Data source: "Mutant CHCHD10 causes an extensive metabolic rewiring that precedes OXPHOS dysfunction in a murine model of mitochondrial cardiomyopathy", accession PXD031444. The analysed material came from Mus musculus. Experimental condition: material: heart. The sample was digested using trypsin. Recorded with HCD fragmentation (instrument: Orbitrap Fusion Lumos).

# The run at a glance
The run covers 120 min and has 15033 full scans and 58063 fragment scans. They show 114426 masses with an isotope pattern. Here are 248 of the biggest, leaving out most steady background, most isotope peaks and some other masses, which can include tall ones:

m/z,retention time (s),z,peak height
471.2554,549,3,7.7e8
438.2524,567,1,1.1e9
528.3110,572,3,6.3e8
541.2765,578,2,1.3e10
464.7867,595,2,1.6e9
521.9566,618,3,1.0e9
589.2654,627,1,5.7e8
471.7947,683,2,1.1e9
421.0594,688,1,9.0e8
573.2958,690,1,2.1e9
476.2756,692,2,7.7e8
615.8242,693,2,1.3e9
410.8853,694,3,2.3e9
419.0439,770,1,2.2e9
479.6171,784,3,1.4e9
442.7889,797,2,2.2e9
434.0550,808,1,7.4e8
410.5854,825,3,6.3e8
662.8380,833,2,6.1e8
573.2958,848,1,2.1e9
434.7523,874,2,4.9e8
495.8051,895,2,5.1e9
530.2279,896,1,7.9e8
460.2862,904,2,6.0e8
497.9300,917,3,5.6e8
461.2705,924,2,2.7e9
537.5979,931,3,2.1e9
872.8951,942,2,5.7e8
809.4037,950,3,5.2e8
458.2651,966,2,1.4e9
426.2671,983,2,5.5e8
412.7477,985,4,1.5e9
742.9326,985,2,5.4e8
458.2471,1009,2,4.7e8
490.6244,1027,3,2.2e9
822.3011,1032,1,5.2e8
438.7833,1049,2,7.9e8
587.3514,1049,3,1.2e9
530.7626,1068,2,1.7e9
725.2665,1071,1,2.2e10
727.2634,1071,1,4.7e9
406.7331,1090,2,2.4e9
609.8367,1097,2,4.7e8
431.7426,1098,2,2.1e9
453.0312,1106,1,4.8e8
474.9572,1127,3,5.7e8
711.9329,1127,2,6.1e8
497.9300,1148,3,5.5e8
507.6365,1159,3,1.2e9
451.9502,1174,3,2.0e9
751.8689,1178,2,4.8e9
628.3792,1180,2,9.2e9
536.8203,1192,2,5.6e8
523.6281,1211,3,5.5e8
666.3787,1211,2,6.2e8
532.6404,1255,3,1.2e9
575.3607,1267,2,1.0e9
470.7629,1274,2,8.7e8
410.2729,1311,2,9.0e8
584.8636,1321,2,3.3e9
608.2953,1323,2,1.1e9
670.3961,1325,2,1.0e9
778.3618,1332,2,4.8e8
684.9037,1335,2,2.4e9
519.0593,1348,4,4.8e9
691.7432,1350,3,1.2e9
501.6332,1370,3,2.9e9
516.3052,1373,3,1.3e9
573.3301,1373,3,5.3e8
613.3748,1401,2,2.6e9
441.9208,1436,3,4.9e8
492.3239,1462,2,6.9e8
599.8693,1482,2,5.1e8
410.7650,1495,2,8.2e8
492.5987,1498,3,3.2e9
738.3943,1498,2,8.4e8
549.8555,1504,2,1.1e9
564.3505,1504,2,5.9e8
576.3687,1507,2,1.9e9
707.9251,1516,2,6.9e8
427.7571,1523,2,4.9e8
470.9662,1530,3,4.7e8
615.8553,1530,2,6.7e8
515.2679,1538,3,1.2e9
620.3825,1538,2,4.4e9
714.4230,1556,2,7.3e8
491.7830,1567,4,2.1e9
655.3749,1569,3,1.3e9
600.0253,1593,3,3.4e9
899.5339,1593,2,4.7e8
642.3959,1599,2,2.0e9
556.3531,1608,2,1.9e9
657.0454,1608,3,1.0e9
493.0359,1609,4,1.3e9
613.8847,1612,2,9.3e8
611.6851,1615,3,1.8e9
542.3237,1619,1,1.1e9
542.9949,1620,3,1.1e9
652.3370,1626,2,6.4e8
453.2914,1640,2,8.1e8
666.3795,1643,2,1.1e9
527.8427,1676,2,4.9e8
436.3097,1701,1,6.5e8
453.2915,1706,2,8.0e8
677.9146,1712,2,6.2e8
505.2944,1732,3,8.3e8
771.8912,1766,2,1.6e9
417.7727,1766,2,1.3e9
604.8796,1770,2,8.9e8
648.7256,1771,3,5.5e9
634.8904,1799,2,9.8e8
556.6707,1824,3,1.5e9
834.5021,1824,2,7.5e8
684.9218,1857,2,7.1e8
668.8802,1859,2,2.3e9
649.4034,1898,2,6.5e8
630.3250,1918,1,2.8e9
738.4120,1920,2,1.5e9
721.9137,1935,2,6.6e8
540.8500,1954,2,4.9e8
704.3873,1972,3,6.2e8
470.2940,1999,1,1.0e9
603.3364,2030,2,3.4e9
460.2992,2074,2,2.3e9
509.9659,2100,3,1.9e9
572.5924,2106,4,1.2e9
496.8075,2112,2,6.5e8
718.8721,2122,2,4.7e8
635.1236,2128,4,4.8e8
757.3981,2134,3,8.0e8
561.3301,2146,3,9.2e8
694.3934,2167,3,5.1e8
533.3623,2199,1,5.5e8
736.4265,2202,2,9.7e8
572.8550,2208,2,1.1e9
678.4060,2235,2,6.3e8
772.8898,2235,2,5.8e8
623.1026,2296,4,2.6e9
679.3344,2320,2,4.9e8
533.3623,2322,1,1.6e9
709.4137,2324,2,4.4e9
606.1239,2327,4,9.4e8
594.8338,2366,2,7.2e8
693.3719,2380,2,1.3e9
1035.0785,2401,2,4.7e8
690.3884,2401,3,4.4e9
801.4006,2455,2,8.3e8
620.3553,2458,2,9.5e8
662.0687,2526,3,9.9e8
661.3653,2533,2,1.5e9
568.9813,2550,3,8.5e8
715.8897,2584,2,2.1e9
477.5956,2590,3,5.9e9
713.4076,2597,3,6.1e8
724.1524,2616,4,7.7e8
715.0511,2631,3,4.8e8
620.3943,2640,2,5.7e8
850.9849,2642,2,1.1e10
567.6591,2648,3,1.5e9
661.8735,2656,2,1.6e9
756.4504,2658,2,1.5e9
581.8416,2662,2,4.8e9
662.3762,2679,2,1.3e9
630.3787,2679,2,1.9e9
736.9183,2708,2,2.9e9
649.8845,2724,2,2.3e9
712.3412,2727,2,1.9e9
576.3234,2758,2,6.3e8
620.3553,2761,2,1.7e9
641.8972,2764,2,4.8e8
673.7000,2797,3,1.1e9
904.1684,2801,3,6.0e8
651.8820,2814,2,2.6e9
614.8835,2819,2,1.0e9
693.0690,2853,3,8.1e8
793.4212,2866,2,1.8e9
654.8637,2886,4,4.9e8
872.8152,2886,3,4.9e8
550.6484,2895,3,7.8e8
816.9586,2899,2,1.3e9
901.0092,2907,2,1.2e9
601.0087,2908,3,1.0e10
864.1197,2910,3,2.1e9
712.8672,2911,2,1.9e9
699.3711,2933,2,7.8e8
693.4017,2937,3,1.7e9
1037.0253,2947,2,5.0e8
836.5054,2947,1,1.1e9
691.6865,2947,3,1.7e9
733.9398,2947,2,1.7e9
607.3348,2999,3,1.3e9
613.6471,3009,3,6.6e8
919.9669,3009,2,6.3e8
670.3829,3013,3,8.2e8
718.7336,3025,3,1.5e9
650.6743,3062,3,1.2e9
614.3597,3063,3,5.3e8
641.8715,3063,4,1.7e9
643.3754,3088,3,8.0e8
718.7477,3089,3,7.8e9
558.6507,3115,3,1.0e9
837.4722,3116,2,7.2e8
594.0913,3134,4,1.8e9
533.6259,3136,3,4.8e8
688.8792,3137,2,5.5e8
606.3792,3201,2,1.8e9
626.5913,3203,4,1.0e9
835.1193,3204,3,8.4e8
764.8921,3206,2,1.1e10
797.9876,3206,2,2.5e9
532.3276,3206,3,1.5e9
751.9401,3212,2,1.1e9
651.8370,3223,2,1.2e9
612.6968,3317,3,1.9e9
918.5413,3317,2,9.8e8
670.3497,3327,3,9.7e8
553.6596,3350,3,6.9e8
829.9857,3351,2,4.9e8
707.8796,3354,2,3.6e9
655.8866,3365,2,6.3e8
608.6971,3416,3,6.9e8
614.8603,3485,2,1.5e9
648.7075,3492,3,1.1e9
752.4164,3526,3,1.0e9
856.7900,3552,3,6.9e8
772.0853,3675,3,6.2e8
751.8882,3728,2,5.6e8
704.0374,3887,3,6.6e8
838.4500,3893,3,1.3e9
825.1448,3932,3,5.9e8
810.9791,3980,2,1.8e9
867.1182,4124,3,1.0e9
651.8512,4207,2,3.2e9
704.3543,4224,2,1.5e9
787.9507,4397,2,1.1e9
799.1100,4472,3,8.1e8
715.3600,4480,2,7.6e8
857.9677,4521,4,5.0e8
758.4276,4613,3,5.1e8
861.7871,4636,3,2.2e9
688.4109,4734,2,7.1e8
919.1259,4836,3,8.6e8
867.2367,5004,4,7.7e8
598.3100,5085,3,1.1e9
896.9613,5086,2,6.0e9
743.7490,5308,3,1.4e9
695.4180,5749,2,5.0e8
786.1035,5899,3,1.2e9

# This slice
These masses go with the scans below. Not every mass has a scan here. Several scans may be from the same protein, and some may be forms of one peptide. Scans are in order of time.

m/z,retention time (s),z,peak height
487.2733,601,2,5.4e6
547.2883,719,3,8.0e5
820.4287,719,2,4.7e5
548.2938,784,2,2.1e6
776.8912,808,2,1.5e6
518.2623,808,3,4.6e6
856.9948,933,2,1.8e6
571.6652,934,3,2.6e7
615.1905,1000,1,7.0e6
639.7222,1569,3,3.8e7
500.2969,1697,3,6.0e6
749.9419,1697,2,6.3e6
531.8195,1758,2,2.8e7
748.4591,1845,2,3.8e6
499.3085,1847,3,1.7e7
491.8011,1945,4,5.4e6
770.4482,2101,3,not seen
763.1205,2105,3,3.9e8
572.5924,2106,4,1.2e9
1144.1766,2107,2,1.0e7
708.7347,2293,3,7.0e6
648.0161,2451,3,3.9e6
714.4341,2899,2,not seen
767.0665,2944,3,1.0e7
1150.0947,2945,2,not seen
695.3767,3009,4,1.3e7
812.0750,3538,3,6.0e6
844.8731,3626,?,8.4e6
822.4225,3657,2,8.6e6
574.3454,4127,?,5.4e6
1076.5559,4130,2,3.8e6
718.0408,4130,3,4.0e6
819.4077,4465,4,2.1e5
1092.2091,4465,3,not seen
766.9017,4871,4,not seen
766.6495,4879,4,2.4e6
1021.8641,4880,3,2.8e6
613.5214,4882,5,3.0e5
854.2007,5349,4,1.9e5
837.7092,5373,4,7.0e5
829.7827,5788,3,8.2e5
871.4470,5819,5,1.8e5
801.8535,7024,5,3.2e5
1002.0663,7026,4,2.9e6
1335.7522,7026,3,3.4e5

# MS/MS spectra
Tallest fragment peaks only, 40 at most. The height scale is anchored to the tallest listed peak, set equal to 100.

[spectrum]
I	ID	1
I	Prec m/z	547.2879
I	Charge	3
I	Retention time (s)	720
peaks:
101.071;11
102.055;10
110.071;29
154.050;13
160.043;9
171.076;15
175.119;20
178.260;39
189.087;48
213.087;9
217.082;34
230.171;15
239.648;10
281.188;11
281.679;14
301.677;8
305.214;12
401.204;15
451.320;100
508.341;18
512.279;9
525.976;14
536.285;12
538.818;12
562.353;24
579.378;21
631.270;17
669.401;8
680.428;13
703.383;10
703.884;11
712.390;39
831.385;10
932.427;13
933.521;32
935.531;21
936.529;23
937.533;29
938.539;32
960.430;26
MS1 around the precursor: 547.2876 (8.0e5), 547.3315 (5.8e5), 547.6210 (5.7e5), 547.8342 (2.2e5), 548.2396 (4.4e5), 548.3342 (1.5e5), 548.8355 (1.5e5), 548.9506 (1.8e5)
Possible sequences:
#1 SEEERVTETQK(+304.21) (firm, 99%)
From: Radixin (Rdx, P26043)
Fragment matches: 451.320 = y1, 579.378 = y2, 680.428 = y3, 712.390 = y9^2+, 217.082 = b2, 631.270 = b5, 831.385 = b7, 960.430 = b8, 562.353 = y2-NH3, 281.679 = y2-NH3^2+, 703.383 = y9-H2O^2+, 703.884 = y9-NH3^2+, 189.087 = a2, 932.427 = a8, 101.071 = immonium Q, 102.055 = immonium E, 305.214 = tag ion

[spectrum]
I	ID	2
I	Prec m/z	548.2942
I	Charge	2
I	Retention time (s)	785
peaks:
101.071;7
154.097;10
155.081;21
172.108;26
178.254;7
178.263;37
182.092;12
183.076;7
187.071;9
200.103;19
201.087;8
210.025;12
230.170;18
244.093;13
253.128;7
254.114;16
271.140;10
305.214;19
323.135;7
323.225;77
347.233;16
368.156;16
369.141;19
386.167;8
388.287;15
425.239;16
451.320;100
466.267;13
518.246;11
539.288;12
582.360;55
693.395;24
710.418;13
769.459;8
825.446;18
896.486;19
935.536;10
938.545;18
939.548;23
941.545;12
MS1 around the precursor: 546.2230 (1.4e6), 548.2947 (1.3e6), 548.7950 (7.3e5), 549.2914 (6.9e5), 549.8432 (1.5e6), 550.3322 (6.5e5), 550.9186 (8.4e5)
Possible sequences:
#1 QAADQMK(+304.21) (firm, 99%)
From: Radixin (Rdx, P26043)
Fragment matches: 451.320 = y1, 582.360 = y2, 710.418 = y3, 825.446 = y4, 896.486 = y5, 200.103 = b2, 271.140 = b3, 386.167 = b4, 693.395 = y3-NH3, 182.092 = b2-H2O, 183.076 = b2-NH3, 253.128 = b3-H2O, 254.114 = b3-NH3, 368.156 = b4-H2O, 369.141 = b4-NH3, 101.071 = a1, 172.108 = a2, 539.288 = precursor-H2O^2+, 187.071 = internal AD, 244.093 = internal DQ, 305.214 = tag ion

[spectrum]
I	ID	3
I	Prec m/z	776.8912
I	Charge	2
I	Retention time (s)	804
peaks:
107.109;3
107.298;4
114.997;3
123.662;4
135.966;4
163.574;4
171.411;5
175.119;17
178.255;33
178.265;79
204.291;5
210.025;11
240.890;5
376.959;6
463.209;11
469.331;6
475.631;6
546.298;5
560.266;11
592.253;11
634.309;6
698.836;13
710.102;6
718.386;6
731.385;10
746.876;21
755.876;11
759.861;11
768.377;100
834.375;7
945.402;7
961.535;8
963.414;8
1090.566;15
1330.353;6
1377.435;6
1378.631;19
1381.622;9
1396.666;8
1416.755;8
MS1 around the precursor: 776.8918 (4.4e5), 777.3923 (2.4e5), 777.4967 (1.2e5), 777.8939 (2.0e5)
Possible sequences:
#1 (+304.21)-ERELEEC(+57.02)QR (firm, 99%)
From: E3 ubiquitin-protein ligase CHIP (Stub1, Q9WUD1)
Fragment matches: 175.119 = y1, 463.209 = y3, 592.253 = y4, 834.375 = y6, 963.414 = y7, 560.266 = y8^2+, 961.535 = b5, 1090.566 = b6, 945.402 = y7-H2O, 768.377 = precursor-NH3^2+

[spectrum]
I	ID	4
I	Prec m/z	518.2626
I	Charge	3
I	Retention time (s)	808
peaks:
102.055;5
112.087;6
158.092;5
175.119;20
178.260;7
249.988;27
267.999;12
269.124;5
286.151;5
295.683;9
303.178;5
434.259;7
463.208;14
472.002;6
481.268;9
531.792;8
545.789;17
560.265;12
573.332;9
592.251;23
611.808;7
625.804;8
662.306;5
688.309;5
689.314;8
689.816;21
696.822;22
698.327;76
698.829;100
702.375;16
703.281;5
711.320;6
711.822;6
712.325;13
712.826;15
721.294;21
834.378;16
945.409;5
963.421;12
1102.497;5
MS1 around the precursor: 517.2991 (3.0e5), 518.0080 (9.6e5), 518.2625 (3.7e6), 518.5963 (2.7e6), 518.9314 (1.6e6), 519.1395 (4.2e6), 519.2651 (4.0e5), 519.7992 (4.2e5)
The same neutral mass as scan 3, at another charge and at about the same time. Recurring here: that scan's y1, y3, y4, y6, y7 and y8^2+.
Possible sequences:
#1 (+304.21)-ERELEEC(+57.02)QR (firm, 99%)
From: E3 ubiquitin-protein ligase CHIP (Stub1, Q9WUD1)
Fragment matches: 175.119 = y1, 303.178 = y2, 463.208 = y3, 592.251 = y4, 721.294 = y5, 834.378 = y6, 963.421 = y7, 560.265 = y8^2+, 434.259 = b1, 295.683 = b2^2+, 481.268 = b5^2+, 545.789 = b6^2+, 625.804 = b7^2+, 158.092 = y1-NH3, 286.151 = y2-NH3, 703.281 = y5-H2O, 945.409 = y7-H2O, 1102.497 = y8-NH3, 573.332 = b2-NH3, 702.375 = b3-NH3, 102.055 = immonium E, 112.087 = immonium R-NH3

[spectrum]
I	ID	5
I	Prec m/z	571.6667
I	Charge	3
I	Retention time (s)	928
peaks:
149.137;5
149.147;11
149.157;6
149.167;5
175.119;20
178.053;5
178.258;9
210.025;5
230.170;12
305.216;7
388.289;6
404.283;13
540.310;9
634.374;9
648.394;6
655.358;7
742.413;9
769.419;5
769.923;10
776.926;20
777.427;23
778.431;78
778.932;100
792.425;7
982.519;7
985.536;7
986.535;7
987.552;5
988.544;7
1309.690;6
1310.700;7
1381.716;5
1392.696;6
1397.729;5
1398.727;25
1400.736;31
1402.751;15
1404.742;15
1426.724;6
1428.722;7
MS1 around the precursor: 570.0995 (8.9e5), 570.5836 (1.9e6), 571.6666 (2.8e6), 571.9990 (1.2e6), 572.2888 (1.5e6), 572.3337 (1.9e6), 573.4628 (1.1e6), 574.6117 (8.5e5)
Possible sequences:
#1 (+304.21)-VTETQK(+304.21)NER (good, 90%)
From: Radixin (Rdx, P26043)
Fragment matches: 175.119 = y1, 540.310 = y6^2+, 655.358 = y8^2+, 404.283 = b1, 634.374 = b3, 648.394 = b6^2+, 305.216 = tag ion

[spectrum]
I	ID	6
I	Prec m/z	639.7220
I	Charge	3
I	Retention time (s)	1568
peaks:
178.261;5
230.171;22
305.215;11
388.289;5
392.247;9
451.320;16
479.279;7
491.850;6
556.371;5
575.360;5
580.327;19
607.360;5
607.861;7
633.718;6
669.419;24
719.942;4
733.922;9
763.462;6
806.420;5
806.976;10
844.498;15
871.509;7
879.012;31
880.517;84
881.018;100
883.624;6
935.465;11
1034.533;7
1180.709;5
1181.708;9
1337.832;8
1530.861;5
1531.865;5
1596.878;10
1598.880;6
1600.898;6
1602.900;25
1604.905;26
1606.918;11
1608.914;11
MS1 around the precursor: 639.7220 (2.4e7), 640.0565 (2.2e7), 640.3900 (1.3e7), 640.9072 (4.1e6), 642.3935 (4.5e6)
Possible sequences:
#1 (+304.21)-SSTPEEVK(+304.21)K(+304.21) (firm, 99%)
From: Cofilin-1 (Cfl1, P18760)
Fragment matches: 451.320 = y1, 883.624 = y2, 491.850 = y3^2+, 556.371 = y4^2+, 1337.832 = y6, 669.419 = y6^2+, 719.942 = y7^2+, 763.462 = y8^2+, 392.247 = b1, 479.279 = b2, 580.327 = b3, 806.420 = b5, 935.465 = b6, 1034.533 = b7, 733.922 = b8^2+, 633.718 = precursor-H2O^3+, 305.215 = tag ion

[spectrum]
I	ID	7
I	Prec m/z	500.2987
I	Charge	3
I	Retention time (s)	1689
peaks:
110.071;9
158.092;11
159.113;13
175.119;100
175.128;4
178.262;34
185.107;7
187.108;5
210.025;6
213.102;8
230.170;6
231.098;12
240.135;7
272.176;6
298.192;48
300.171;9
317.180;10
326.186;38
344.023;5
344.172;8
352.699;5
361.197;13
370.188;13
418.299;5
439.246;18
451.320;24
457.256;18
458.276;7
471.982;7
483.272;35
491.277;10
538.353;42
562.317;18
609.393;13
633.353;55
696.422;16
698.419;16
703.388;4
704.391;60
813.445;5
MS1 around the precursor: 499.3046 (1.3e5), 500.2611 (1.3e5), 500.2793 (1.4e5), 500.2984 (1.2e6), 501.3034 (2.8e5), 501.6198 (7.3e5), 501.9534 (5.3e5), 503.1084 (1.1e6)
Possible sequences:
#1 (+304.21)-ADAAAVSASK(+304.21) (firm, 99%)
From: Isoform 2 of Deoxyuridine 5'-triphosphate nucleotidohydrolase (Dut, Q9CQ43-2)
Fragment matches: 451.320 = y1, 538.353 = y2, 609.393 = y3, 696.422 = y4, 491.277 = b2, 562.317 = b3, 633.353 = b4, 704.391 = b5

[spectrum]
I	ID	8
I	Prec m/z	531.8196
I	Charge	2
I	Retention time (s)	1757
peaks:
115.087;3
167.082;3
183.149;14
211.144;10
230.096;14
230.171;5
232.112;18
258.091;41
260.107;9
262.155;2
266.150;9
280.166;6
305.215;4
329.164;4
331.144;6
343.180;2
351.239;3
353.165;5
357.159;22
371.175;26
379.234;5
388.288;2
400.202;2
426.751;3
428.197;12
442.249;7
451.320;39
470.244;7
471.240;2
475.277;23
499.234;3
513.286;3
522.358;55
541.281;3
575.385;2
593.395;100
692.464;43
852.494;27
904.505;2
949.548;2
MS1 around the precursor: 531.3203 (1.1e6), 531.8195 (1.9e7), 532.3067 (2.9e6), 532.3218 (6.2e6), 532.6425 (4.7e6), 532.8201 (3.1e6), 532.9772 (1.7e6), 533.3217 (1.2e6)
Possible sequences:
#1 LPC(+57.02)VAAK(+304.21) (firm, 99%)
From: Citrate synthase, mitochondrial (Cs, Q9CZU6)
Fragment matches: 451.320 = y1, 522.358 = y2, 593.395 = y3, 692.464 = y4, 852.494 = y5, 426.751 = y5^2+, 949.548 = y6, 475.277 = y6^2+, 211.144 = b2, 371.175 = b3, 470.244 = b4, 541.281 = b5, 575.385 = y3-H2O, 353.165 = b3-H2O, 183.149 = a2, 343.180 = a3, 442.249 = a4, 513.286 = a5, 230.096 = internal PC(+57.02)-CO, 232.112 = internal C(+57.02)V-CO, 258.091 = internal PC(+57.02), 260.107 = internal C(+57.02)V, 331.144 = internal C(+57.02)VA, 357.159 = internal PC(+57.02)V, 428.197 = internal PC(+57.02)VA, 499.234 = internal PC(+57.02)VAA, 305.215 = tag ion

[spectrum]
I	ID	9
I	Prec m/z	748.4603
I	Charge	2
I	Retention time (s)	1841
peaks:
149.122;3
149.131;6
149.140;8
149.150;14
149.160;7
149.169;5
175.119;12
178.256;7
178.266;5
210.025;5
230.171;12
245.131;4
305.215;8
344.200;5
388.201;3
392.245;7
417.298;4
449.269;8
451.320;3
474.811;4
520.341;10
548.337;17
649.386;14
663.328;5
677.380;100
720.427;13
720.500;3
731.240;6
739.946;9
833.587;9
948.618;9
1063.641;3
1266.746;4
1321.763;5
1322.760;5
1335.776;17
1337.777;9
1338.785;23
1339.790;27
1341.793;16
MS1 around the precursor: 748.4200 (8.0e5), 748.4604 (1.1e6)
Possible sequences:
#1 (+304.21)-QDDILK(+304.21)R (good, 85%)
From: Aminoacyl tRNA synthase complex-interacting multifunctional protein 2 (Aimp2, Q8R010)
Fragment matches: 175.119 = y1, 720.500 = y3, 833.587 = y4, 417.298 = y4^2+, 948.618 = y5, 474.811 = y5^2+, 1063.641 = y6, 663.328 = b3, 739.946 = precursor-NH3^2+, 305.215 = tag ion

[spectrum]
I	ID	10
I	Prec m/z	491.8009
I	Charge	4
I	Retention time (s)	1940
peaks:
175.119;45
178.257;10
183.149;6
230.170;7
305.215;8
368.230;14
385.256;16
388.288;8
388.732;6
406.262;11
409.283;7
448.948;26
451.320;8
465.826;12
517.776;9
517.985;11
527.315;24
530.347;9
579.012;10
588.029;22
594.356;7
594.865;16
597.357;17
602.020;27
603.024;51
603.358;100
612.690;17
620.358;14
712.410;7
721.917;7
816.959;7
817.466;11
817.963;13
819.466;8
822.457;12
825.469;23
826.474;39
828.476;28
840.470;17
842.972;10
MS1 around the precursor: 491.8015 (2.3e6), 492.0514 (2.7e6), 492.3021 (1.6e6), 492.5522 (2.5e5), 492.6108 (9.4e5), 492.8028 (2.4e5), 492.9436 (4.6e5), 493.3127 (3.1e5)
Possible sequences:
#1 (+304.21)-TVDREELK(+304.21)PIR (firm, 99%)
From: Carnitine O-palmitoyltransferase 1, liver isoform (Cpt1a, P97742)
Fragment matches: 175.119 = y1, 385.256 = y3, 409.283 = y4^2+, 465.826 = y5^2+, 530.347 = y6^2+, 594.865 = y7^2+, 448.948 = y8^3+, 406.262 = b1, 620.358 = b3, 388.732 = b4^2+, 517.776 = b6^2+, 527.315 = b8^3+, 597.357 = b10^3+, 368.230 = y3-NH3, 721.917 = y9-NH3^2+, 305.215 = tag ion

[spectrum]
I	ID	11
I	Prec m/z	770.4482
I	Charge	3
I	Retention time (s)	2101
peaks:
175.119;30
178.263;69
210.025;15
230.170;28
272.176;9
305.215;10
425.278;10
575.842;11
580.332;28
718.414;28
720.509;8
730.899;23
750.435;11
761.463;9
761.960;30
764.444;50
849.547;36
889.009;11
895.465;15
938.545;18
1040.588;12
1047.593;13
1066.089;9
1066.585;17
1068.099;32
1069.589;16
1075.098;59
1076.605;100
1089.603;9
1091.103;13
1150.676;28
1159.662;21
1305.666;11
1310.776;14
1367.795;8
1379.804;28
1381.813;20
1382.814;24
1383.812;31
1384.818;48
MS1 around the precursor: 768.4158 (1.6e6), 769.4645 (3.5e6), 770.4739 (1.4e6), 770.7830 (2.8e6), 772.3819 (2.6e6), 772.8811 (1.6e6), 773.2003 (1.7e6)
Possible sequences:
#1 (+304.21)-EVGK(+304.21)DVSDEK(+304.21)LR and a sodium ion in place of a proton (+21.982 Da), position not fixed by the fragments (good, 90%)
From: Citrate synthase, mitochondrial (Cs, Q9CZU6)
Fragment matches: 175.119 = y1, 720.509 = y3, 849.547 = y4, 425.278 = y4^2+, 1150.676 = y7, 575.842 = y7^2+, 889.009 = y10^2+, 938.545 = y11^2+, 1159.662 = b5, 580.332 = b5^2+, 730.899 = b8^2+, 1068.099 = b11^2+, 764.444 = precursor-H2O^3+, 305.215 = tag ion

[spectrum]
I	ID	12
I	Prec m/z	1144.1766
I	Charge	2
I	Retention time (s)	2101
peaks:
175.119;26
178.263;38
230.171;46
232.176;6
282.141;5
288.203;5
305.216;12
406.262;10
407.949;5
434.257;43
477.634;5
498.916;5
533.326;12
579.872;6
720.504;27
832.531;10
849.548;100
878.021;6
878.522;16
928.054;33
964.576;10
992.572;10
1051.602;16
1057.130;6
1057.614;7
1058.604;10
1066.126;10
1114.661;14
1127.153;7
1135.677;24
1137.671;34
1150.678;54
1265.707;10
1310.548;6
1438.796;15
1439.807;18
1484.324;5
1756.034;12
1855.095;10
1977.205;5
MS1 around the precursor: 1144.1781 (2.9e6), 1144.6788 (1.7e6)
Against scan 11, the neutral mass is about 21.98 Da lighter. Recurring here: that scan's y1, y3, y4 and y7. Shifted by that mass, divided by the ion's charge: that scan's b5 to 1137.671, b11^2+ to 1057.130, y10^2+ to 878.021.
Possible sequences:
#1 (+304.21)-EVGK(+304.21)DVSDEK(+304.21)LR (firm, 99%)
From: Citrate synthase, mitochondrial (Cs, Q9CZU6)
Fragment matches: 175.119 = y1, 288.203 = y2, 720.504 = y3, 849.548 = y4, 964.576 = y5, 1051.602 = y6, 1150.678 = y7, 1265.707 = y8, 878.021 = y10^2+, 434.257 = b1, 533.326 = b2, 1137.671 = b5, 1438.796 = b8, 1057.130 = b11^2+, 832.531 = y4-NH3, 406.262 = a1, 305.216 = tag ion, 1439.807 = b8 iso1

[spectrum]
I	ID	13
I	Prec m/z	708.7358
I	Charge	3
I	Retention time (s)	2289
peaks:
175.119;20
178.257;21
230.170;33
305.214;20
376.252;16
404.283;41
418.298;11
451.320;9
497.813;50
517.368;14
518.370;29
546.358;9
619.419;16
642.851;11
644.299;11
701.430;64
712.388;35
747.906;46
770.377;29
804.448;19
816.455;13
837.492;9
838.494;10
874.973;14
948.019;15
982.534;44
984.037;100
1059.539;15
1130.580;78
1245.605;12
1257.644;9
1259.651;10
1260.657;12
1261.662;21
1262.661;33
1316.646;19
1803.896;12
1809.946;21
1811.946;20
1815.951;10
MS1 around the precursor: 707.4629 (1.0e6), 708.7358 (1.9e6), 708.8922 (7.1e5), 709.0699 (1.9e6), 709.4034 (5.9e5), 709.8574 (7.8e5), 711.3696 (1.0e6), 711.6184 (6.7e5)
Possible sequences:
#1 (+304.21)-AK(+304.21)ADAGGEDAILQTR (firm, 99%)
From: Ubiquitin-like-conjugating enzyme ATG3 (Atg3, Q9CPX6)
Fragment matches: 175.119 = y1, 701.430 = y6, 816.455 = y7, 1059.539 = y10, 1130.580 = y11, 1245.605 = y12, 1316.646 = y13, 874.973 = y14^2+, 376.252 = b1, 497.813 = b4^2+, 712.388 = b9^2+, 747.906 = b10^2+, 804.448 = b11^2+, 305.214 = tag ion

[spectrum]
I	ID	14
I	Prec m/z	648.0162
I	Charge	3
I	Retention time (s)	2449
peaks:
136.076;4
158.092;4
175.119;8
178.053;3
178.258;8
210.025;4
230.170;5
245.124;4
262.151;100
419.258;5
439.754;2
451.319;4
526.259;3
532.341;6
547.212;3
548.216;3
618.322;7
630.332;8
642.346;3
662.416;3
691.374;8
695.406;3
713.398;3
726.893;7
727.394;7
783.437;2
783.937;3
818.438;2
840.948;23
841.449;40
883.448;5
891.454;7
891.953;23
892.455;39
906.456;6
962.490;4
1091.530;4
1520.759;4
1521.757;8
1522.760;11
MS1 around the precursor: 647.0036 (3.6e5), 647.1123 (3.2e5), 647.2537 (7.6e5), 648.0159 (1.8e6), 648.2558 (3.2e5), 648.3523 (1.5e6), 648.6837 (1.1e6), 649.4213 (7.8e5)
Possible sequences:
#1 (+304.21)-NLYREGSSIGAIDSR (firm, 99%)
From: Citrate synthase, mitochondrial (Cs, Q9CZU6)
Fragment matches: 175.119 = y1, 262.151 = y2, 618.322 = y6, 818.438 = y8, 962.490 = y10, 1091.530 = y11, 419.258 = b1, 532.341 = b2, 695.406 = b3, 691.374 = b10^2+, 726.893 = b11^2+, 783.437 = b12^2+, 840.948 = b13^2+, 158.092 = y1-NH3, 245.124 = y2-NH3, 713.398 = y7-H2O, 642.346 = precursor-NH3^3+, 136.076 = immonium Y, 727.394 = b11^2+ iso1, 783.937 = b12^2+ iso1, 841.449 = b13^2+ iso1

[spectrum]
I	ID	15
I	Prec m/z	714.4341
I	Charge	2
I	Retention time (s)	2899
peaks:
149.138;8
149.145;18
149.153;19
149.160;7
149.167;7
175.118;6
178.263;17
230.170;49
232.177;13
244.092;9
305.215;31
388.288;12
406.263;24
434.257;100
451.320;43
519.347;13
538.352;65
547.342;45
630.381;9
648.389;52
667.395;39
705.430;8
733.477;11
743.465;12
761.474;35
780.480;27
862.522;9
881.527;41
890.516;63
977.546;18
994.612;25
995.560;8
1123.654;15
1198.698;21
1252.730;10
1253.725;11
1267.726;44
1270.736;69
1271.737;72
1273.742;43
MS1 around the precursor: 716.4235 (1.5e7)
Possible sequences:
#1 (+304.21)-EITLESK(+304.21) (firm, 99%)
From: Ubiquitin-like-conjugating enzyme ATG3 (Atg3, Q9CPX6)
Fragment matches: 451.320 = y1, 538.352 = y2, 667.395 = y3, 780.480 = y4, 881.527 = y5, 994.612 = y6, 434.257 = b1, 547.342 = b2, 648.389 = b3, 761.474 = b4, 890.516 = b5, 977.546 = b6, 630.381 = b3-H2O, 743.465 = b4-H2O, 406.263 = a1, 519.347 = a2, 733.477 = a4, 862.522 = a5, 705.430 = precursor-H2O^2+, 305.215 = tag ion

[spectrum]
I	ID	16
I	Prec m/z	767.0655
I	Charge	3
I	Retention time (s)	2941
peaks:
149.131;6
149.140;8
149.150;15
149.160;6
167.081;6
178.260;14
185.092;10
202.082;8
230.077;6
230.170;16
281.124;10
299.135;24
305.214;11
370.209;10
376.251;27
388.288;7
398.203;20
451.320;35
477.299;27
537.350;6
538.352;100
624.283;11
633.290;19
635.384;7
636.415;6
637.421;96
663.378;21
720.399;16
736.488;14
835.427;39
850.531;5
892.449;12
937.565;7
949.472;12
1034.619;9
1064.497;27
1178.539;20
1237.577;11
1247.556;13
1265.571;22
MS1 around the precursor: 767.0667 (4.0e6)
Possible sequences:
#1 (+304.21)-ATWGDGGDNSPSNVVSK(+304.21) (firm, 99%)
From: Synaptosomal-associated protein 23 (Snap23, O09044)
Fragment matches: 451.320 = y1, 538.352 = y2, 637.421 = y3, 736.488 = y4, 850.531 = y5, 937.565 = y6, 1034.619 = y7, 376.251 = b1, 477.299 = b2, 663.378 = b3, 720.399 = b4, 835.427 = b5, 892.449 = b6, 949.472 = b7, 1064.497 = b8, 1178.539 = b9, 1265.571 = b10, 1247.556 = b10-H2O, 635.384 = a3, 1237.577 = a10, 167.081 = internal SP-H2O, 185.092 = internal SP, 202.082 = internal NS, 230.077 = internal DN, 281.124 = internal NSP-H2O, 299.135 = internal NSP, 398.203 = internal PSNV, 305.214 = tag ion

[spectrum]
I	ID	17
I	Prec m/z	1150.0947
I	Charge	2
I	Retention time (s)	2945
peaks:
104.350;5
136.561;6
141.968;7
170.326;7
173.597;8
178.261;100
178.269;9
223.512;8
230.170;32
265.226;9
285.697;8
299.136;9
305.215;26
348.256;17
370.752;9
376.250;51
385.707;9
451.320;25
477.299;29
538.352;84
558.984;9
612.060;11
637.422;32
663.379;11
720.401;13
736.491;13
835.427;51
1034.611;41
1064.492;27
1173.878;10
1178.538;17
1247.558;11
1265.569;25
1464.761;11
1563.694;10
The same neutral mass as scan 16, at another charge and at about the same time. The peaks in common include scan 16's b8, b9, b10, y1, y2, y3, y4 and y7.
Possible sequences:
#1 (+304.21)-ATWGDGGDNSPSNVVSK(+304.21) (firm, 99%)
From: Synaptosomal-associated protein 23 (Snap23, O09044)
Fragment matches: 451.320 = y1, 538.352 = y2, 637.422 = y3, 736.491 = y4, 1034.611 = y7, 1464.761 = y12, 376.250 = b1, 477.299 = b2, 663.379 = b3, 720.401 = b4, 835.427 = b5, 1064.492 = b8, 1178.538 = b9, 1265.569 = b10, 1563.694 = b13, 1247.558 = b10-H2O, 348.256 = a1, 299.136 = internal NSP, 305.215 = tag ion

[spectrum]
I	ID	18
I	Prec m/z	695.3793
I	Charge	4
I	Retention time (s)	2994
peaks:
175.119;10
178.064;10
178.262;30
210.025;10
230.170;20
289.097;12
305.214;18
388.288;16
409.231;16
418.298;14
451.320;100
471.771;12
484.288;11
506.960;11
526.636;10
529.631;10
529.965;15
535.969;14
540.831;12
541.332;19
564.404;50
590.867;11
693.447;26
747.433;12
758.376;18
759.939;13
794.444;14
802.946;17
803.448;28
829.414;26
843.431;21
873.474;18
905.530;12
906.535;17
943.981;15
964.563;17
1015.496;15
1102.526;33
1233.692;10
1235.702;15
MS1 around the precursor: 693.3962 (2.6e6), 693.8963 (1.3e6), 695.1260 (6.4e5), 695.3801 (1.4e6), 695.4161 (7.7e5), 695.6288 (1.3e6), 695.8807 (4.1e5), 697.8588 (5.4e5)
Possible sequences:
#1 (+304.21)-LGTGGGGS(+79.97)PDK(+304.21)SPSAQELK(+304.21) (tentative, 55%)
#2 (+304.21)-LGTGGGGSPDK(+304.21)S(+79.97)PSAQELK(+304.21) (speculative, 30%)
Same sequence; the site is what is uncertain.
From: E3 ubiquitin-protein ligase CHIP (Stub1, Q9WUD1)
Fragment matches (top candidate): 451.320 = y1, 564.404 = y2, 693.447 = y3, 418.298 = b1, 747.433 = b6, 943.981 = b14^2+, 873.474 = b8-H3PO4, 802.946 = b12-H3PO4^2+, 843.431 = b12-NH3^2+, 305.214 = tag ion, 803.448 = b12-H3PO4^2+ iso1

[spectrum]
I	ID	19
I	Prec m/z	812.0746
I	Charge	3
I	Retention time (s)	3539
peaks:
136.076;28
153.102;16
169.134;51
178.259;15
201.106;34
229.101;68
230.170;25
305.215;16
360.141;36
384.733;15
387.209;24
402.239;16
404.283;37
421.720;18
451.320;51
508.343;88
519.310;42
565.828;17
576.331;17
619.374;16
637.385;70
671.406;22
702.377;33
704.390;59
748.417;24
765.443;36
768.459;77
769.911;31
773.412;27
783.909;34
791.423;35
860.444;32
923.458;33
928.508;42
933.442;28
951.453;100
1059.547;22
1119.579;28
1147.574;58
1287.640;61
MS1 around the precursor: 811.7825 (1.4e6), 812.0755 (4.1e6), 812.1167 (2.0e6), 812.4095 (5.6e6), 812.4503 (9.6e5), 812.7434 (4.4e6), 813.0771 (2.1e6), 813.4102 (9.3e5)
Possible sequences:
#1 (+304.21)-VDGQSC(+57.02)PVPMMYQEGK(+304.21) (firm, 99%)
From: Antithrombin-III (Serpinc1, P32261)
Fragment matches: 451.320 = y1, 508.343 = y2, 637.385 = y3, 765.443 = y4, 928.508 = y5, 1059.547 = y6, 1287.640 = y8, 404.283 = b1, 519.310 = b2, 576.331 = b3, 704.390 = b4, 791.423 = b5, 951.453 = b6, 1147.574 = b8, 619.374 = y3-H2O, 748.417 = y4-NH3, 773.412 = b5-H2O, 933.442 = b6-H2O, 923.458 = a6, 1119.579 = a8, 201.106 = internal PM-CO, 229.101 = internal PM, 360.141 = internal PMM, 136.076 = immonium Y, 305.215 = tag ion

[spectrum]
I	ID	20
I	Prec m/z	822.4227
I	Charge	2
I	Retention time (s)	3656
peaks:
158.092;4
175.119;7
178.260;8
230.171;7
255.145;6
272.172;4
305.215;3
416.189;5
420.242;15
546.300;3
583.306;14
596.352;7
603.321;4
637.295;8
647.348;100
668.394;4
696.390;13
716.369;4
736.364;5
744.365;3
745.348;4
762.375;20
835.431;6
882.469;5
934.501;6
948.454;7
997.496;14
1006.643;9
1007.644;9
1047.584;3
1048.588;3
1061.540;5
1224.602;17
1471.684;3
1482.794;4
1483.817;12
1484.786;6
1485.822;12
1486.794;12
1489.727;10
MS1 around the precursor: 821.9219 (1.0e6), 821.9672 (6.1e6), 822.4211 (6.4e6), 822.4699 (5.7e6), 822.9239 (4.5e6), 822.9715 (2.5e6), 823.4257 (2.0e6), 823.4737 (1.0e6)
Possible sequences:
#1 (+304.21)-DYIWN(+0.98)TLNSGR (firm, 99%)
From: Citrate synthase, mitochondrial (Cs, Q9CZU6)
Fragment matches: 175.119 = y1, 546.300 = y5, 647.348 = y6, 762.375 = y7, 948.454 = y8, 1061.540 = y9, 1224.602 = y10, 420.242 = b1, 583.306 = b2, 696.390 = b3, 882.469 = b4, 997.496 = b5, 158.092 = y1-NH3, 416.189 = y4-NH3, 744.365 = y7-H2O, 745.348 = y7-NH3, 668.394 = a3, 305.215 = tag ion

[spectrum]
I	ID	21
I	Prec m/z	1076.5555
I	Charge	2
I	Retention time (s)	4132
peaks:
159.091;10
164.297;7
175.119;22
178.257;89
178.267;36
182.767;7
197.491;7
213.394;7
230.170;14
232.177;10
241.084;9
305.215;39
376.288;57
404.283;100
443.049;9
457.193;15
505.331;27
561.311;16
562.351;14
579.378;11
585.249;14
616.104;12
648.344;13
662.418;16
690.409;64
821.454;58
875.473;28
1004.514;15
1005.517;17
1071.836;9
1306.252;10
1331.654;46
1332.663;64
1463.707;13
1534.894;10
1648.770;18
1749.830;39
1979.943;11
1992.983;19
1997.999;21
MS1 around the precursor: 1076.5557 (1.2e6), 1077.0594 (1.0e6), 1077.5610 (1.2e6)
Possible sequences:
#1 (+304.21)-VTGQMPTEEQVSWLSR (firm, 99%)
From: Citrate synthase, mitochondrial (Cs, Q9CZU6)
Fragment matches: 175.119 = y1, 561.311 = y4, 648.344 = y5, 875.473 = y7, 1004.514 = y8, 1331.654 = y11, 404.283 = b1, 505.331 = b2, 562.351 = b3, 690.409 = b4, 821.454 = b5, 376.288 = a1, 662.418 = a4, 457.193 = internal PTEE, 585.249 = internal PTEEQ, 159.091 = immonium W, 305.215 = tag ion, 1005.517 = y8 iso1, 1332.663 = y11 iso1

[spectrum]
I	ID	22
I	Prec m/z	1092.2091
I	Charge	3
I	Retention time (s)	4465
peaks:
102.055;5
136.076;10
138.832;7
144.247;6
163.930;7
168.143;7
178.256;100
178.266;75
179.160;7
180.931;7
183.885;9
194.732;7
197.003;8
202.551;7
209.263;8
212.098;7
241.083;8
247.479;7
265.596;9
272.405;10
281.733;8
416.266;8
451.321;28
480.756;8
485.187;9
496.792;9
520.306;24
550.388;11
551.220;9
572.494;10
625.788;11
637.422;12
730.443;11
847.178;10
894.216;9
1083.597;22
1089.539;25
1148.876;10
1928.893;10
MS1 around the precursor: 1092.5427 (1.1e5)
Possible sequences:
#1 (+304.21)-SQPIDDEIYEELPEEEEDTASVK(+304.21) with an M+1 precursor (good, 90%)
From: Src kinase-associated phosphoprotein 2 (Skap2, Q3UND0)
Fragment matches: 451.321 = y1, 550.388 = y2, 637.422 = y3, 520.306 = b2, 730.443 = b4, 1089.539 = b7, 485.187 = internal PEEE, 102.055 = immonium E, 136.076 = immonium Y

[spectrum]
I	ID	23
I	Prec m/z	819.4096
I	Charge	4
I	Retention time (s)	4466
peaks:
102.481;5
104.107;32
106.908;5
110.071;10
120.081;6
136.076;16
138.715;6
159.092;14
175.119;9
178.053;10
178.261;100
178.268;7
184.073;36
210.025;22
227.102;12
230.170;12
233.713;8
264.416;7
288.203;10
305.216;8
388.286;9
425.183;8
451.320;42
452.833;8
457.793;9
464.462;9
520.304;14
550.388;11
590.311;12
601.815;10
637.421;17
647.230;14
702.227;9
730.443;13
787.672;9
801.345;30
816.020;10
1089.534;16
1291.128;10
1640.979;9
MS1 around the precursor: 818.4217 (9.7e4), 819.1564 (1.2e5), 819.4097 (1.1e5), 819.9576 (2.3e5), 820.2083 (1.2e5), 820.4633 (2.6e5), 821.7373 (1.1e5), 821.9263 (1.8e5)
Possible sequences:
#1 (+304.21)-SQPIDDEIYEELPEEEEDTASVK(+304.21) with an M+1 precursor (good, 90%)
From: Src kinase-associated phosphoprotein 2 (Skap2, Q3UND0)
Fragment matches: 451.320 = y1, 550.388 = y2, 637.421 = y3, 520.304 = b2, 730.443 = b4, 1089.534 = b7, 136.076 = immonium Y, 305.216 = tag ion

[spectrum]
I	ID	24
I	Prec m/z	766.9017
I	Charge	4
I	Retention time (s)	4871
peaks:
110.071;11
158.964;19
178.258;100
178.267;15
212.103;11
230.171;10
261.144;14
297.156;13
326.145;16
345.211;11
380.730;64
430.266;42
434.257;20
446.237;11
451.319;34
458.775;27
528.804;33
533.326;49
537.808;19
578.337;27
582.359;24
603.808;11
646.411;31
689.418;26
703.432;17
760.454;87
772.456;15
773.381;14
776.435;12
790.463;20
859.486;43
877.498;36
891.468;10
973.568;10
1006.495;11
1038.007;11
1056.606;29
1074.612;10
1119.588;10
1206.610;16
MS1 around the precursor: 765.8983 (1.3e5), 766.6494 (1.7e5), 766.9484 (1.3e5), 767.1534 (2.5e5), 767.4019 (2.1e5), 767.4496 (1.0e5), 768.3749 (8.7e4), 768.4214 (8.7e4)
Possible sequences:
#1 (+304.21)-EVLGSSLPNNWQDISLDDGHMK(+304.21) with an M+1 precursor (good, 95%)
From: Large ribosomal subunit protein mL50 (Mrpl50, Q8VDT9)
Fragment matches: 451.319 = y1, 582.359 = y2, 776.435 = y4, 891.468 = y5, 446.237 = y5^2+, 1006.495 = y6, 1119.588 = y7, 1206.610 = y8, 603.808 = y8^2+, 434.257 = b1, 533.326 = b2, 646.411 = b3, 703.432 = b4, 790.463 = b5, 877.498 = b6, 773.381 = y11-NH3^2+, 772.456 = b5-H2O, 859.486 = b6-H2O, 326.145 = internal PNN, 110.071 = immonium H

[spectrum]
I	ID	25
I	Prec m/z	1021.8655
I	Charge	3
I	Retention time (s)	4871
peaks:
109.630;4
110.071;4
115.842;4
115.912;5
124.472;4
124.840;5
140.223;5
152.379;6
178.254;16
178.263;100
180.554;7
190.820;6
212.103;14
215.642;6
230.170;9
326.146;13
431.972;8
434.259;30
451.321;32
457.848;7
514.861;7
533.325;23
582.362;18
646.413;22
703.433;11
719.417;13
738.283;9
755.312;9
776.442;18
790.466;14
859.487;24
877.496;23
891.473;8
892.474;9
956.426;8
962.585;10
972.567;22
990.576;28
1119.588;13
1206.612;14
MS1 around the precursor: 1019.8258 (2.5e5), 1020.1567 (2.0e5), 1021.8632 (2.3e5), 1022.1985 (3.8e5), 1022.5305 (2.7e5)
Possible sequences:
#1 (+304.21)-EVLGSSLPNNWQDISLDDGHMK(+304.21) (firm, 99%)
From: Large ribosomal subunit protein mL50 (Mrpl50, Q8VDT9)
Fragment matches: 451.321 = y1, 582.362 = y2, 719.417 = y3, 776.442 = y4, 891.473 = y5, 1119.588 = y7, 1206.612 = y8, 434.259 = b1, 533.325 = b2, 646.413 = b3, 703.433 = b4, 790.466 = b5, 877.496 = b6, 990.576 = b7, 859.487 = b6-H2O, 972.567 = b7-H2O, 962.585 = a7, 212.103 = internal PN, 326.146 = internal PNN, 755.312 = internal PNNWQD, 110.071 = immonium H, 892.474 = y5 iso1

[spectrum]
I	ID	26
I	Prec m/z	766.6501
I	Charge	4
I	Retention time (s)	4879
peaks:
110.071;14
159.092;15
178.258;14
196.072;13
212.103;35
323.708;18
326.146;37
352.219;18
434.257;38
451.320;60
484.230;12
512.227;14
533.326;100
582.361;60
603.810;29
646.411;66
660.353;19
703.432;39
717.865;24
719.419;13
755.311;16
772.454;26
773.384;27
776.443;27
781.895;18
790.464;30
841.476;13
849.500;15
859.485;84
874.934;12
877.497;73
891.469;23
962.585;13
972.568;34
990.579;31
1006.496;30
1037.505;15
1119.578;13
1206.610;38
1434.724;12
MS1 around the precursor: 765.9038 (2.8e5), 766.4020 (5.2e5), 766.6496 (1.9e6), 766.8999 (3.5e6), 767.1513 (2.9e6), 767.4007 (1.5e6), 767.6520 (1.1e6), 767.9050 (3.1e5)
The same neutral mass as scan 25, at another charge and at about the same time. The peaks in common include that scan's b7, y1, y2, y3, y4, y5, y7 and y8.
Possible sequences:
#1 (+304.21)-EVLGSSLPNNWQDISLDDGHMK(+304.21) (firm, 99%)
From: Large ribosomal subunit protein mL50 (Mrpl50, Q8VDT9)
Fragment matches: 451.320 = y1, 582.361 = y2, 719.419 = y3, 776.443 = y4, 891.469 = y5, 1006.496 = y6, 1119.578 = y7, 1206.610 = y8, 603.810 = y8^2+, 660.353 = y9^2+, 1434.724 = y10, 717.865 = y10^2+, 781.895 = y11^2+, 874.934 = y12^2+, 1037.505 = y15^2+, 434.257 = b1, 533.326 = b2, 646.411 = b3, 703.432 = b4, 790.464 = b5, 877.497 = b6, 990.579 = b7, 773.384 = y11-NH3^2+, 772.454 = b5-H2O, 859.485 = b6-H2O, 972.568 = b7-H2O, 849.500 = a6, 962.585 = a7, 212.103 = internal PN, 326.146 = internal PNN, 512.227 = internal PNNW, 755.311 = internal PNNWQD, 110.071 = immonium H, 159.092 = immonium W

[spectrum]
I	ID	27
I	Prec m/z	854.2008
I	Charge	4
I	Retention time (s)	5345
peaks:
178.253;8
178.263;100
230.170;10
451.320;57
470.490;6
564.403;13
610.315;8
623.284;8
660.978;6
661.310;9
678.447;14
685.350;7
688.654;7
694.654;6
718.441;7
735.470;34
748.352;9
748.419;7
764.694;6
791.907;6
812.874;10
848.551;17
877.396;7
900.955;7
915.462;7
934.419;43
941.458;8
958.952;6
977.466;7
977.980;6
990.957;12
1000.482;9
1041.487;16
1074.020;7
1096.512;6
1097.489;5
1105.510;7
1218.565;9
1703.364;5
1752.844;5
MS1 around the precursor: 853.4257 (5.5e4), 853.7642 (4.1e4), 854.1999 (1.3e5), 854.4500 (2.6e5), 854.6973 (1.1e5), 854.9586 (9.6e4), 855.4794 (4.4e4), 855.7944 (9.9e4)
Possible sequences:
#1 (+304.21)-ITNDAREDEM(+15.99)EENLTQVGSILGNLK(+304.21) (firm, 99%)
From: Synaptosomal-associated protein 23 (Snap23, O09044)
Fragment matches: 451.320 = y1, 564.403 = y2, 678.447 = y3, 735.470 = y4, 848.551 = y5, 748.419 = b4, 610.315 = b8^2+, 748.352 = b10^2+, 812.874 = b11^2+, 877.396 = b12^2+, 934.419 = b13^2+, 990.957 = b14^2+, 1041.487 = b15^2+, 1105.510 = b16^2+, 718.441 = y4-NH3, 1096.512 = b16-H2O^2+, 1218.565 = b19-NH3^2+

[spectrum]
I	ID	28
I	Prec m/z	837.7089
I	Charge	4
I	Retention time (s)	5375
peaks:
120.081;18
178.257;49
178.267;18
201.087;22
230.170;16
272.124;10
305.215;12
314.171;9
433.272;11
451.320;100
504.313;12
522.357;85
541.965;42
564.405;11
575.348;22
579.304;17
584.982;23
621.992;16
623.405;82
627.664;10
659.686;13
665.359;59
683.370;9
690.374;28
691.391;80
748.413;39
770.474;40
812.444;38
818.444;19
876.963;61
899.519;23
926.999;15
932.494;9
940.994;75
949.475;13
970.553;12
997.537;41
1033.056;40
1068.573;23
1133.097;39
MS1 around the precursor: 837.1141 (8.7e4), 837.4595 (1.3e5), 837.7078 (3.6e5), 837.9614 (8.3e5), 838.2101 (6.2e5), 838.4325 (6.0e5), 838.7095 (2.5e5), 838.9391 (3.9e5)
Possible sequences:
#1 (+304.21)-QAADQMK(+304.21)NQEQLAAELAEFTAK(+304.21) (firm, 99%)
From: Radixin (Rdx, P26043)
Fragment matches: 451.320 = y1, 522.357 = y2, 623.405 = y3, 770.474 = y4, 899.519 = y5, 970.553 = y6, 926.999 = y14^2+, 433.272 = b1, 504.313 = b2, 575.348 = b3, 690.374 = b4, 949.475 = b6, 691.391 = b7^2+, 748.413 = b8^2+, 812.444 = b9^2+, 876.963 = b10^2+, 940.994 = b11^2+, 997.537 = b12^2+, 1033.056 = b13^2+, 1068.573 = b14^2+, 1133.097 = b15^2+, 201.087 = internal AE, 272.124 = internal AAE, 314.171 = internal AEL, 120.081 = immonium F, 305.215 = tag ion

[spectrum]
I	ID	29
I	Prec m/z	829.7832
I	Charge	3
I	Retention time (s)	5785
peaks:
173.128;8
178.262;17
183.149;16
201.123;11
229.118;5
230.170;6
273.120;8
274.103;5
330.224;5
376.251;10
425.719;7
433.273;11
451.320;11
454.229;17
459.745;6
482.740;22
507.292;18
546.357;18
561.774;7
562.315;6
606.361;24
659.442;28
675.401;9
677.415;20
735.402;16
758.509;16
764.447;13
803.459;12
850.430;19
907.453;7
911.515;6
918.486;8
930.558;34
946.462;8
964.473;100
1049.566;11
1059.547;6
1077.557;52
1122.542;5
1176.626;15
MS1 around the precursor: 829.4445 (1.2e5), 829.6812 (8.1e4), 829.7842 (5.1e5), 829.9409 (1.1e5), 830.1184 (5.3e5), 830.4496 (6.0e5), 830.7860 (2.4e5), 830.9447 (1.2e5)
Possible sequences:
#1 (+304.21)-EQLQDM(+15.99)GLIDLFSPEK(+304.21) (good, 90%)
From: Antithrombin-III (Serpinc1, P32261)
Fragment matches: 451.320 = y1, 677.415 = y3, 764.447 = y4, 911.515 = y5, 562.315 = b2, 675.401 = b3, 803.459 = b4, 918.486 = b5, 1122.542 = b7

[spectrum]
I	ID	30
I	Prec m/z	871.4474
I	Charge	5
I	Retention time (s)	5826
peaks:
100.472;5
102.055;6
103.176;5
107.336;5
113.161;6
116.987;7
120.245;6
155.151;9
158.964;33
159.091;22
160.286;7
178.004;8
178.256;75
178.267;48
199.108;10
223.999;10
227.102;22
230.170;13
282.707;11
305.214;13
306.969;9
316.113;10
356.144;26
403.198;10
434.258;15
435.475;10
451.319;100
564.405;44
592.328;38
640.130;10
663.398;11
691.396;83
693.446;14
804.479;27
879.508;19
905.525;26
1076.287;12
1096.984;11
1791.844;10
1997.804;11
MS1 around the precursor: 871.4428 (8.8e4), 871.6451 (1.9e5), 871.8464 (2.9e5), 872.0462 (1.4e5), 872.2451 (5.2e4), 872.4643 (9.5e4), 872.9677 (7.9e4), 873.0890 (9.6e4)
Possible sequences:
#1 (+304.21)-ETGVITPEEFVAAGDHLVHHC(+57.02)PTWQWATGEELK(+304.21) (good, 90%)
From: Ubiquitin-like-conjugating enzyme ATG3 (Atg3, Q9CPX6)
Fragment matches: 451.319 = y1, 564.405 = y2, 282.707 = y2^2+, 693.446 = y3, 879.508 = y5, 434.258 = b1, 592.328 = b3, 691.396 = b4, 804.479 = b5, 905.525 = b6, 663.398 = a4, 199.108 = internal TP, 227.102 = internal PE, 316.113 = internal GEE, 356.144 = internal PEE, 102.055 = immonium E, 159.091 = immonium W, 305.214 = tag ion

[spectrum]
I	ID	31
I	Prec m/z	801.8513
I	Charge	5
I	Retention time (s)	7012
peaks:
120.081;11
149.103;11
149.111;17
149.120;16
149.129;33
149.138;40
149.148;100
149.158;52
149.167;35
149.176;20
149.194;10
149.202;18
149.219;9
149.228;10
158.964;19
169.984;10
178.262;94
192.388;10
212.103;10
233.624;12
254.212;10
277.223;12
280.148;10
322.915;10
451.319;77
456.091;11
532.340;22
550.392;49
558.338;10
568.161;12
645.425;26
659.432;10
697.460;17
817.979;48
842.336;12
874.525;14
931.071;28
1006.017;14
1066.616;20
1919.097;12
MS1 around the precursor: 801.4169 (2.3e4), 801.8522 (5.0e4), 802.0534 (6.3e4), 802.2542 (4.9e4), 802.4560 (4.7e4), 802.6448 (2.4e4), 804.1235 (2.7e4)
Possible sequences:
#1 (+304.21)-NIILEEGK(+304.21)EILVGDVGQTVDDPYTTFVK(+304.21) (good, 90%)
From: Cofilin-1 (Cfl1, P18760)
Fragment matches: 451.319 = y1, 550.392 = y2, 697.460 = y3, 532.340 = b2, 645.425 = b3, 817.979 = b9^2+, 874.525 = b10^2+, 931.071 = b11^2+, 1066.616 = b14^2+, 120.081 = immonium F

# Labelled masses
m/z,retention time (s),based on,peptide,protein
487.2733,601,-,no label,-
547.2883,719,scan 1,SEEERVTETQK(+304.21),Rdx
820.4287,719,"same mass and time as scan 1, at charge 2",SEEERVTETQK(+304.21),Rdx
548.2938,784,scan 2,QAADQMK(+304.21),Rdx
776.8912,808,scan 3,(+304.21)-ERELEEC(+57.02)QR,Stub1
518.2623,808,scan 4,(+304.21)-ERELEEC(+57.02)QR,Stub1
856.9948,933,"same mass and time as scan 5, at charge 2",(+304.21)-VTETQK(+304.21)NER,Rdx
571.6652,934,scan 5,(+304.21)-VTETQK(+304.21)NER,Rdx
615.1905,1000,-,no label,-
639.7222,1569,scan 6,(+304.21)-SSTPEEVK(+304.21)K(+304.21),Cfl1
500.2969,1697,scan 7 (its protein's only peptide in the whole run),(+304.21)-ADAAAVSASK(+304.21),Dut (rests on one peptide)
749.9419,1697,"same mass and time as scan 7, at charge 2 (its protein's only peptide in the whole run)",(+304.21)-ADAAAVSASK(+304.21),Dut (rests on one peptide)
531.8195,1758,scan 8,LPC(+57.02)VAAK(+304.21),Cs
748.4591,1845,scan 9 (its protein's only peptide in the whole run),(+304.21)-QDDILK(+304.21)R,Aimp2 (rests on one peptide)
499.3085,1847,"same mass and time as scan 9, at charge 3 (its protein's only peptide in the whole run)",(+304.21)-QDDILK(+304.21)R,Aimp2 (rests on one peptide)
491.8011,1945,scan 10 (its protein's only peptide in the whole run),(+304.21)-TVDREELK(+304.21)PIR,Cpt1a (rests on one peptide)
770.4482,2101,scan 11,(+304.21)-EVGK(+304.21)DVSDEK(+304.21)LR + a sodium ion in place of a proton (+21.982 Da) (site open),Cs
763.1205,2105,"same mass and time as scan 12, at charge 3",(+304.21)-EVGK(+304.21)DVSDEK(+304.21)LR,Cs
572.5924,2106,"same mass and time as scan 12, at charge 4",(+304.21)-EVGK(+304.21)DVSDEK(+304.21)LR,Cs
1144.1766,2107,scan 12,(+304.21)-EVGK(+304.21)DVSDEK(+304.21)LR,Cs
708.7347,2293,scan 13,(+304.21)-AK(+304.21)ADAGGEDAILQTR,Atg3
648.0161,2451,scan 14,(+304.21)-NLYREGSSIGAIDSR,Cs
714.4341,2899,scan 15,(+304.21)-EITLESK(+304.21),Atg3
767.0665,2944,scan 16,(+304.21)-ATWGDGGDNSPSNVVSK(+304.21),Snap23
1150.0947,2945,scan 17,(+304.21)-ATWGDGGDNSPSNVVSK(+304.21),Snap23
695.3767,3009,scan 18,(+304.21)-LGTGGGGS(+79.97)PDK(+304.21)SPSAQELK(+304.21) (site uncertain),Stub1
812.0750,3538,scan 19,(+304.21)-VDGQSC(+57.02)PVPMMYQEGK(+304.21),Serpinc1
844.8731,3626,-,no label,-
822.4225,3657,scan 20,(+304.21)-DYIWN(+0.98)TLNSGR,Cs
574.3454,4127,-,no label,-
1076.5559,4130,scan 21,(+304.21)-VTGQMPTEEQVSWLSR,Cs
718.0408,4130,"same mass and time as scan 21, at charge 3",(+304.21)-VTGQMPTEEQVSWLSR,Cs
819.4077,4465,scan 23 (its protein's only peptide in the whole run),(+304.21)-SQPIDDEIYEELPEEEEDTASVK(+304.21) with an M+1 precursor,Skap2 (rests on one peptide)
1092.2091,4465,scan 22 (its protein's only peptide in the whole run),(+304.21)-SQPIDDEIYEELPEEEEDTASVK(+304.21) with an M+1 precursor,Skap2 (rests on one peptide)
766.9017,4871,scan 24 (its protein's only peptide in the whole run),(+304.21)-EVLGSSLPNNWQDISLDDGHMK(+304.21) with an M+1 precursor,Mrpl50 (rests on one peptide)
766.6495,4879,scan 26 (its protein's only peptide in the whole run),(+304.21)-EVLGSSLPNNWQDISLDDGHMK(+304.21),Mrpl50 (rests on one peptide)
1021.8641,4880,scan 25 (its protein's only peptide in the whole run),(+304.21)-EVLGSSLPNNWQDISLDDGHMK(+304.21),Mrpl50 (rests on one peptide)
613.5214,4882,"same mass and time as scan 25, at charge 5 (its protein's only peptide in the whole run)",(+304.21)-EVLGSSLPNNWQDISLDDGHMK(+304.21),Mrpl50 (rests on one peptide)
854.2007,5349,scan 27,(+304.21)-ITNDAREDEM(+15.99)EENLTQVGSILGNLK(+304.21),Snap23
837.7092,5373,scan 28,(+304.21)-QAADQMK(+304.21)NQEQLAAELAEFTAK(+304.21),Rdx
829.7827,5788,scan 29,(+304.21)-EQLQDM(+15.99)GLIDLFSPEK(+304.21),Serpinc1
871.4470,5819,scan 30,(+304.21)-ETGVITPEEFVAAGDHLVHHC(+57.02)PTWQWATGEELK(+304.21),Atg3
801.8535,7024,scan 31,(+304.21)-NIILEEGK(+304.21)EILVGDVGQTVDDPYTTFVK(+304.21),Cfl1
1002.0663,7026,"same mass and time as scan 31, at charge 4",(+304.21)-NIILEEGK(+304.21)EILVGDVGQTVDDPYTTFVK(+304.21),Cfl1
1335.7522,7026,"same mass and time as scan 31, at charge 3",(+304.21)-NIILEEGK(+304.21)EILVGDVGQTVDDPYTTFVK(+304.21),Cfl1

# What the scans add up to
- Scans 1, 2, 5 and 28: 4 peptides of Radixin (Rdx, P26043). These scans cover residues 406-427 and 510-523 of its 583 residues.
- Scans 3, 4 and 18: 2 peptides of E3 ubiquitin-protein ligase CHIP (Stub1, Q9WUD1). These scans cover residues 13-31 and 175-183 of its 304 residues.
- Scans 6 and 31: 2 peptides of Cofilin-1 (Cfl1, P18760). These scans cover residues 23-31 and 46-73 of its 166 residues.
- Scans 8, 11, 12, 14, 20 and 21: 5 peptides of Citrate synthase, mitochondrial (Cs, Q9CZU6). These scans cover residues 124-139, 209-215, 219-233 and 318-340 of its 464 residues.
- Scans 13, 15 and 30: 3 peptides of Ubiquitin-like-conjugating enzyme ATG3 (Atg3, Q9CPX6). These scans cover residues 30-62, 125-131 and 184-198 of its 314 residues.
- Scans 16, 17 and 27: 2 peptides of Synaptosomal-associated protein 23 (Snap23, O09044). These scans cover residues 101-117 and 142-166 of its 210 residues.
- Scans 19 and 29: 2 peptides of Antithrombin-III (Serpinc1, P32261). These scans cover residues 275-290 and 366-381 of its 465 residues.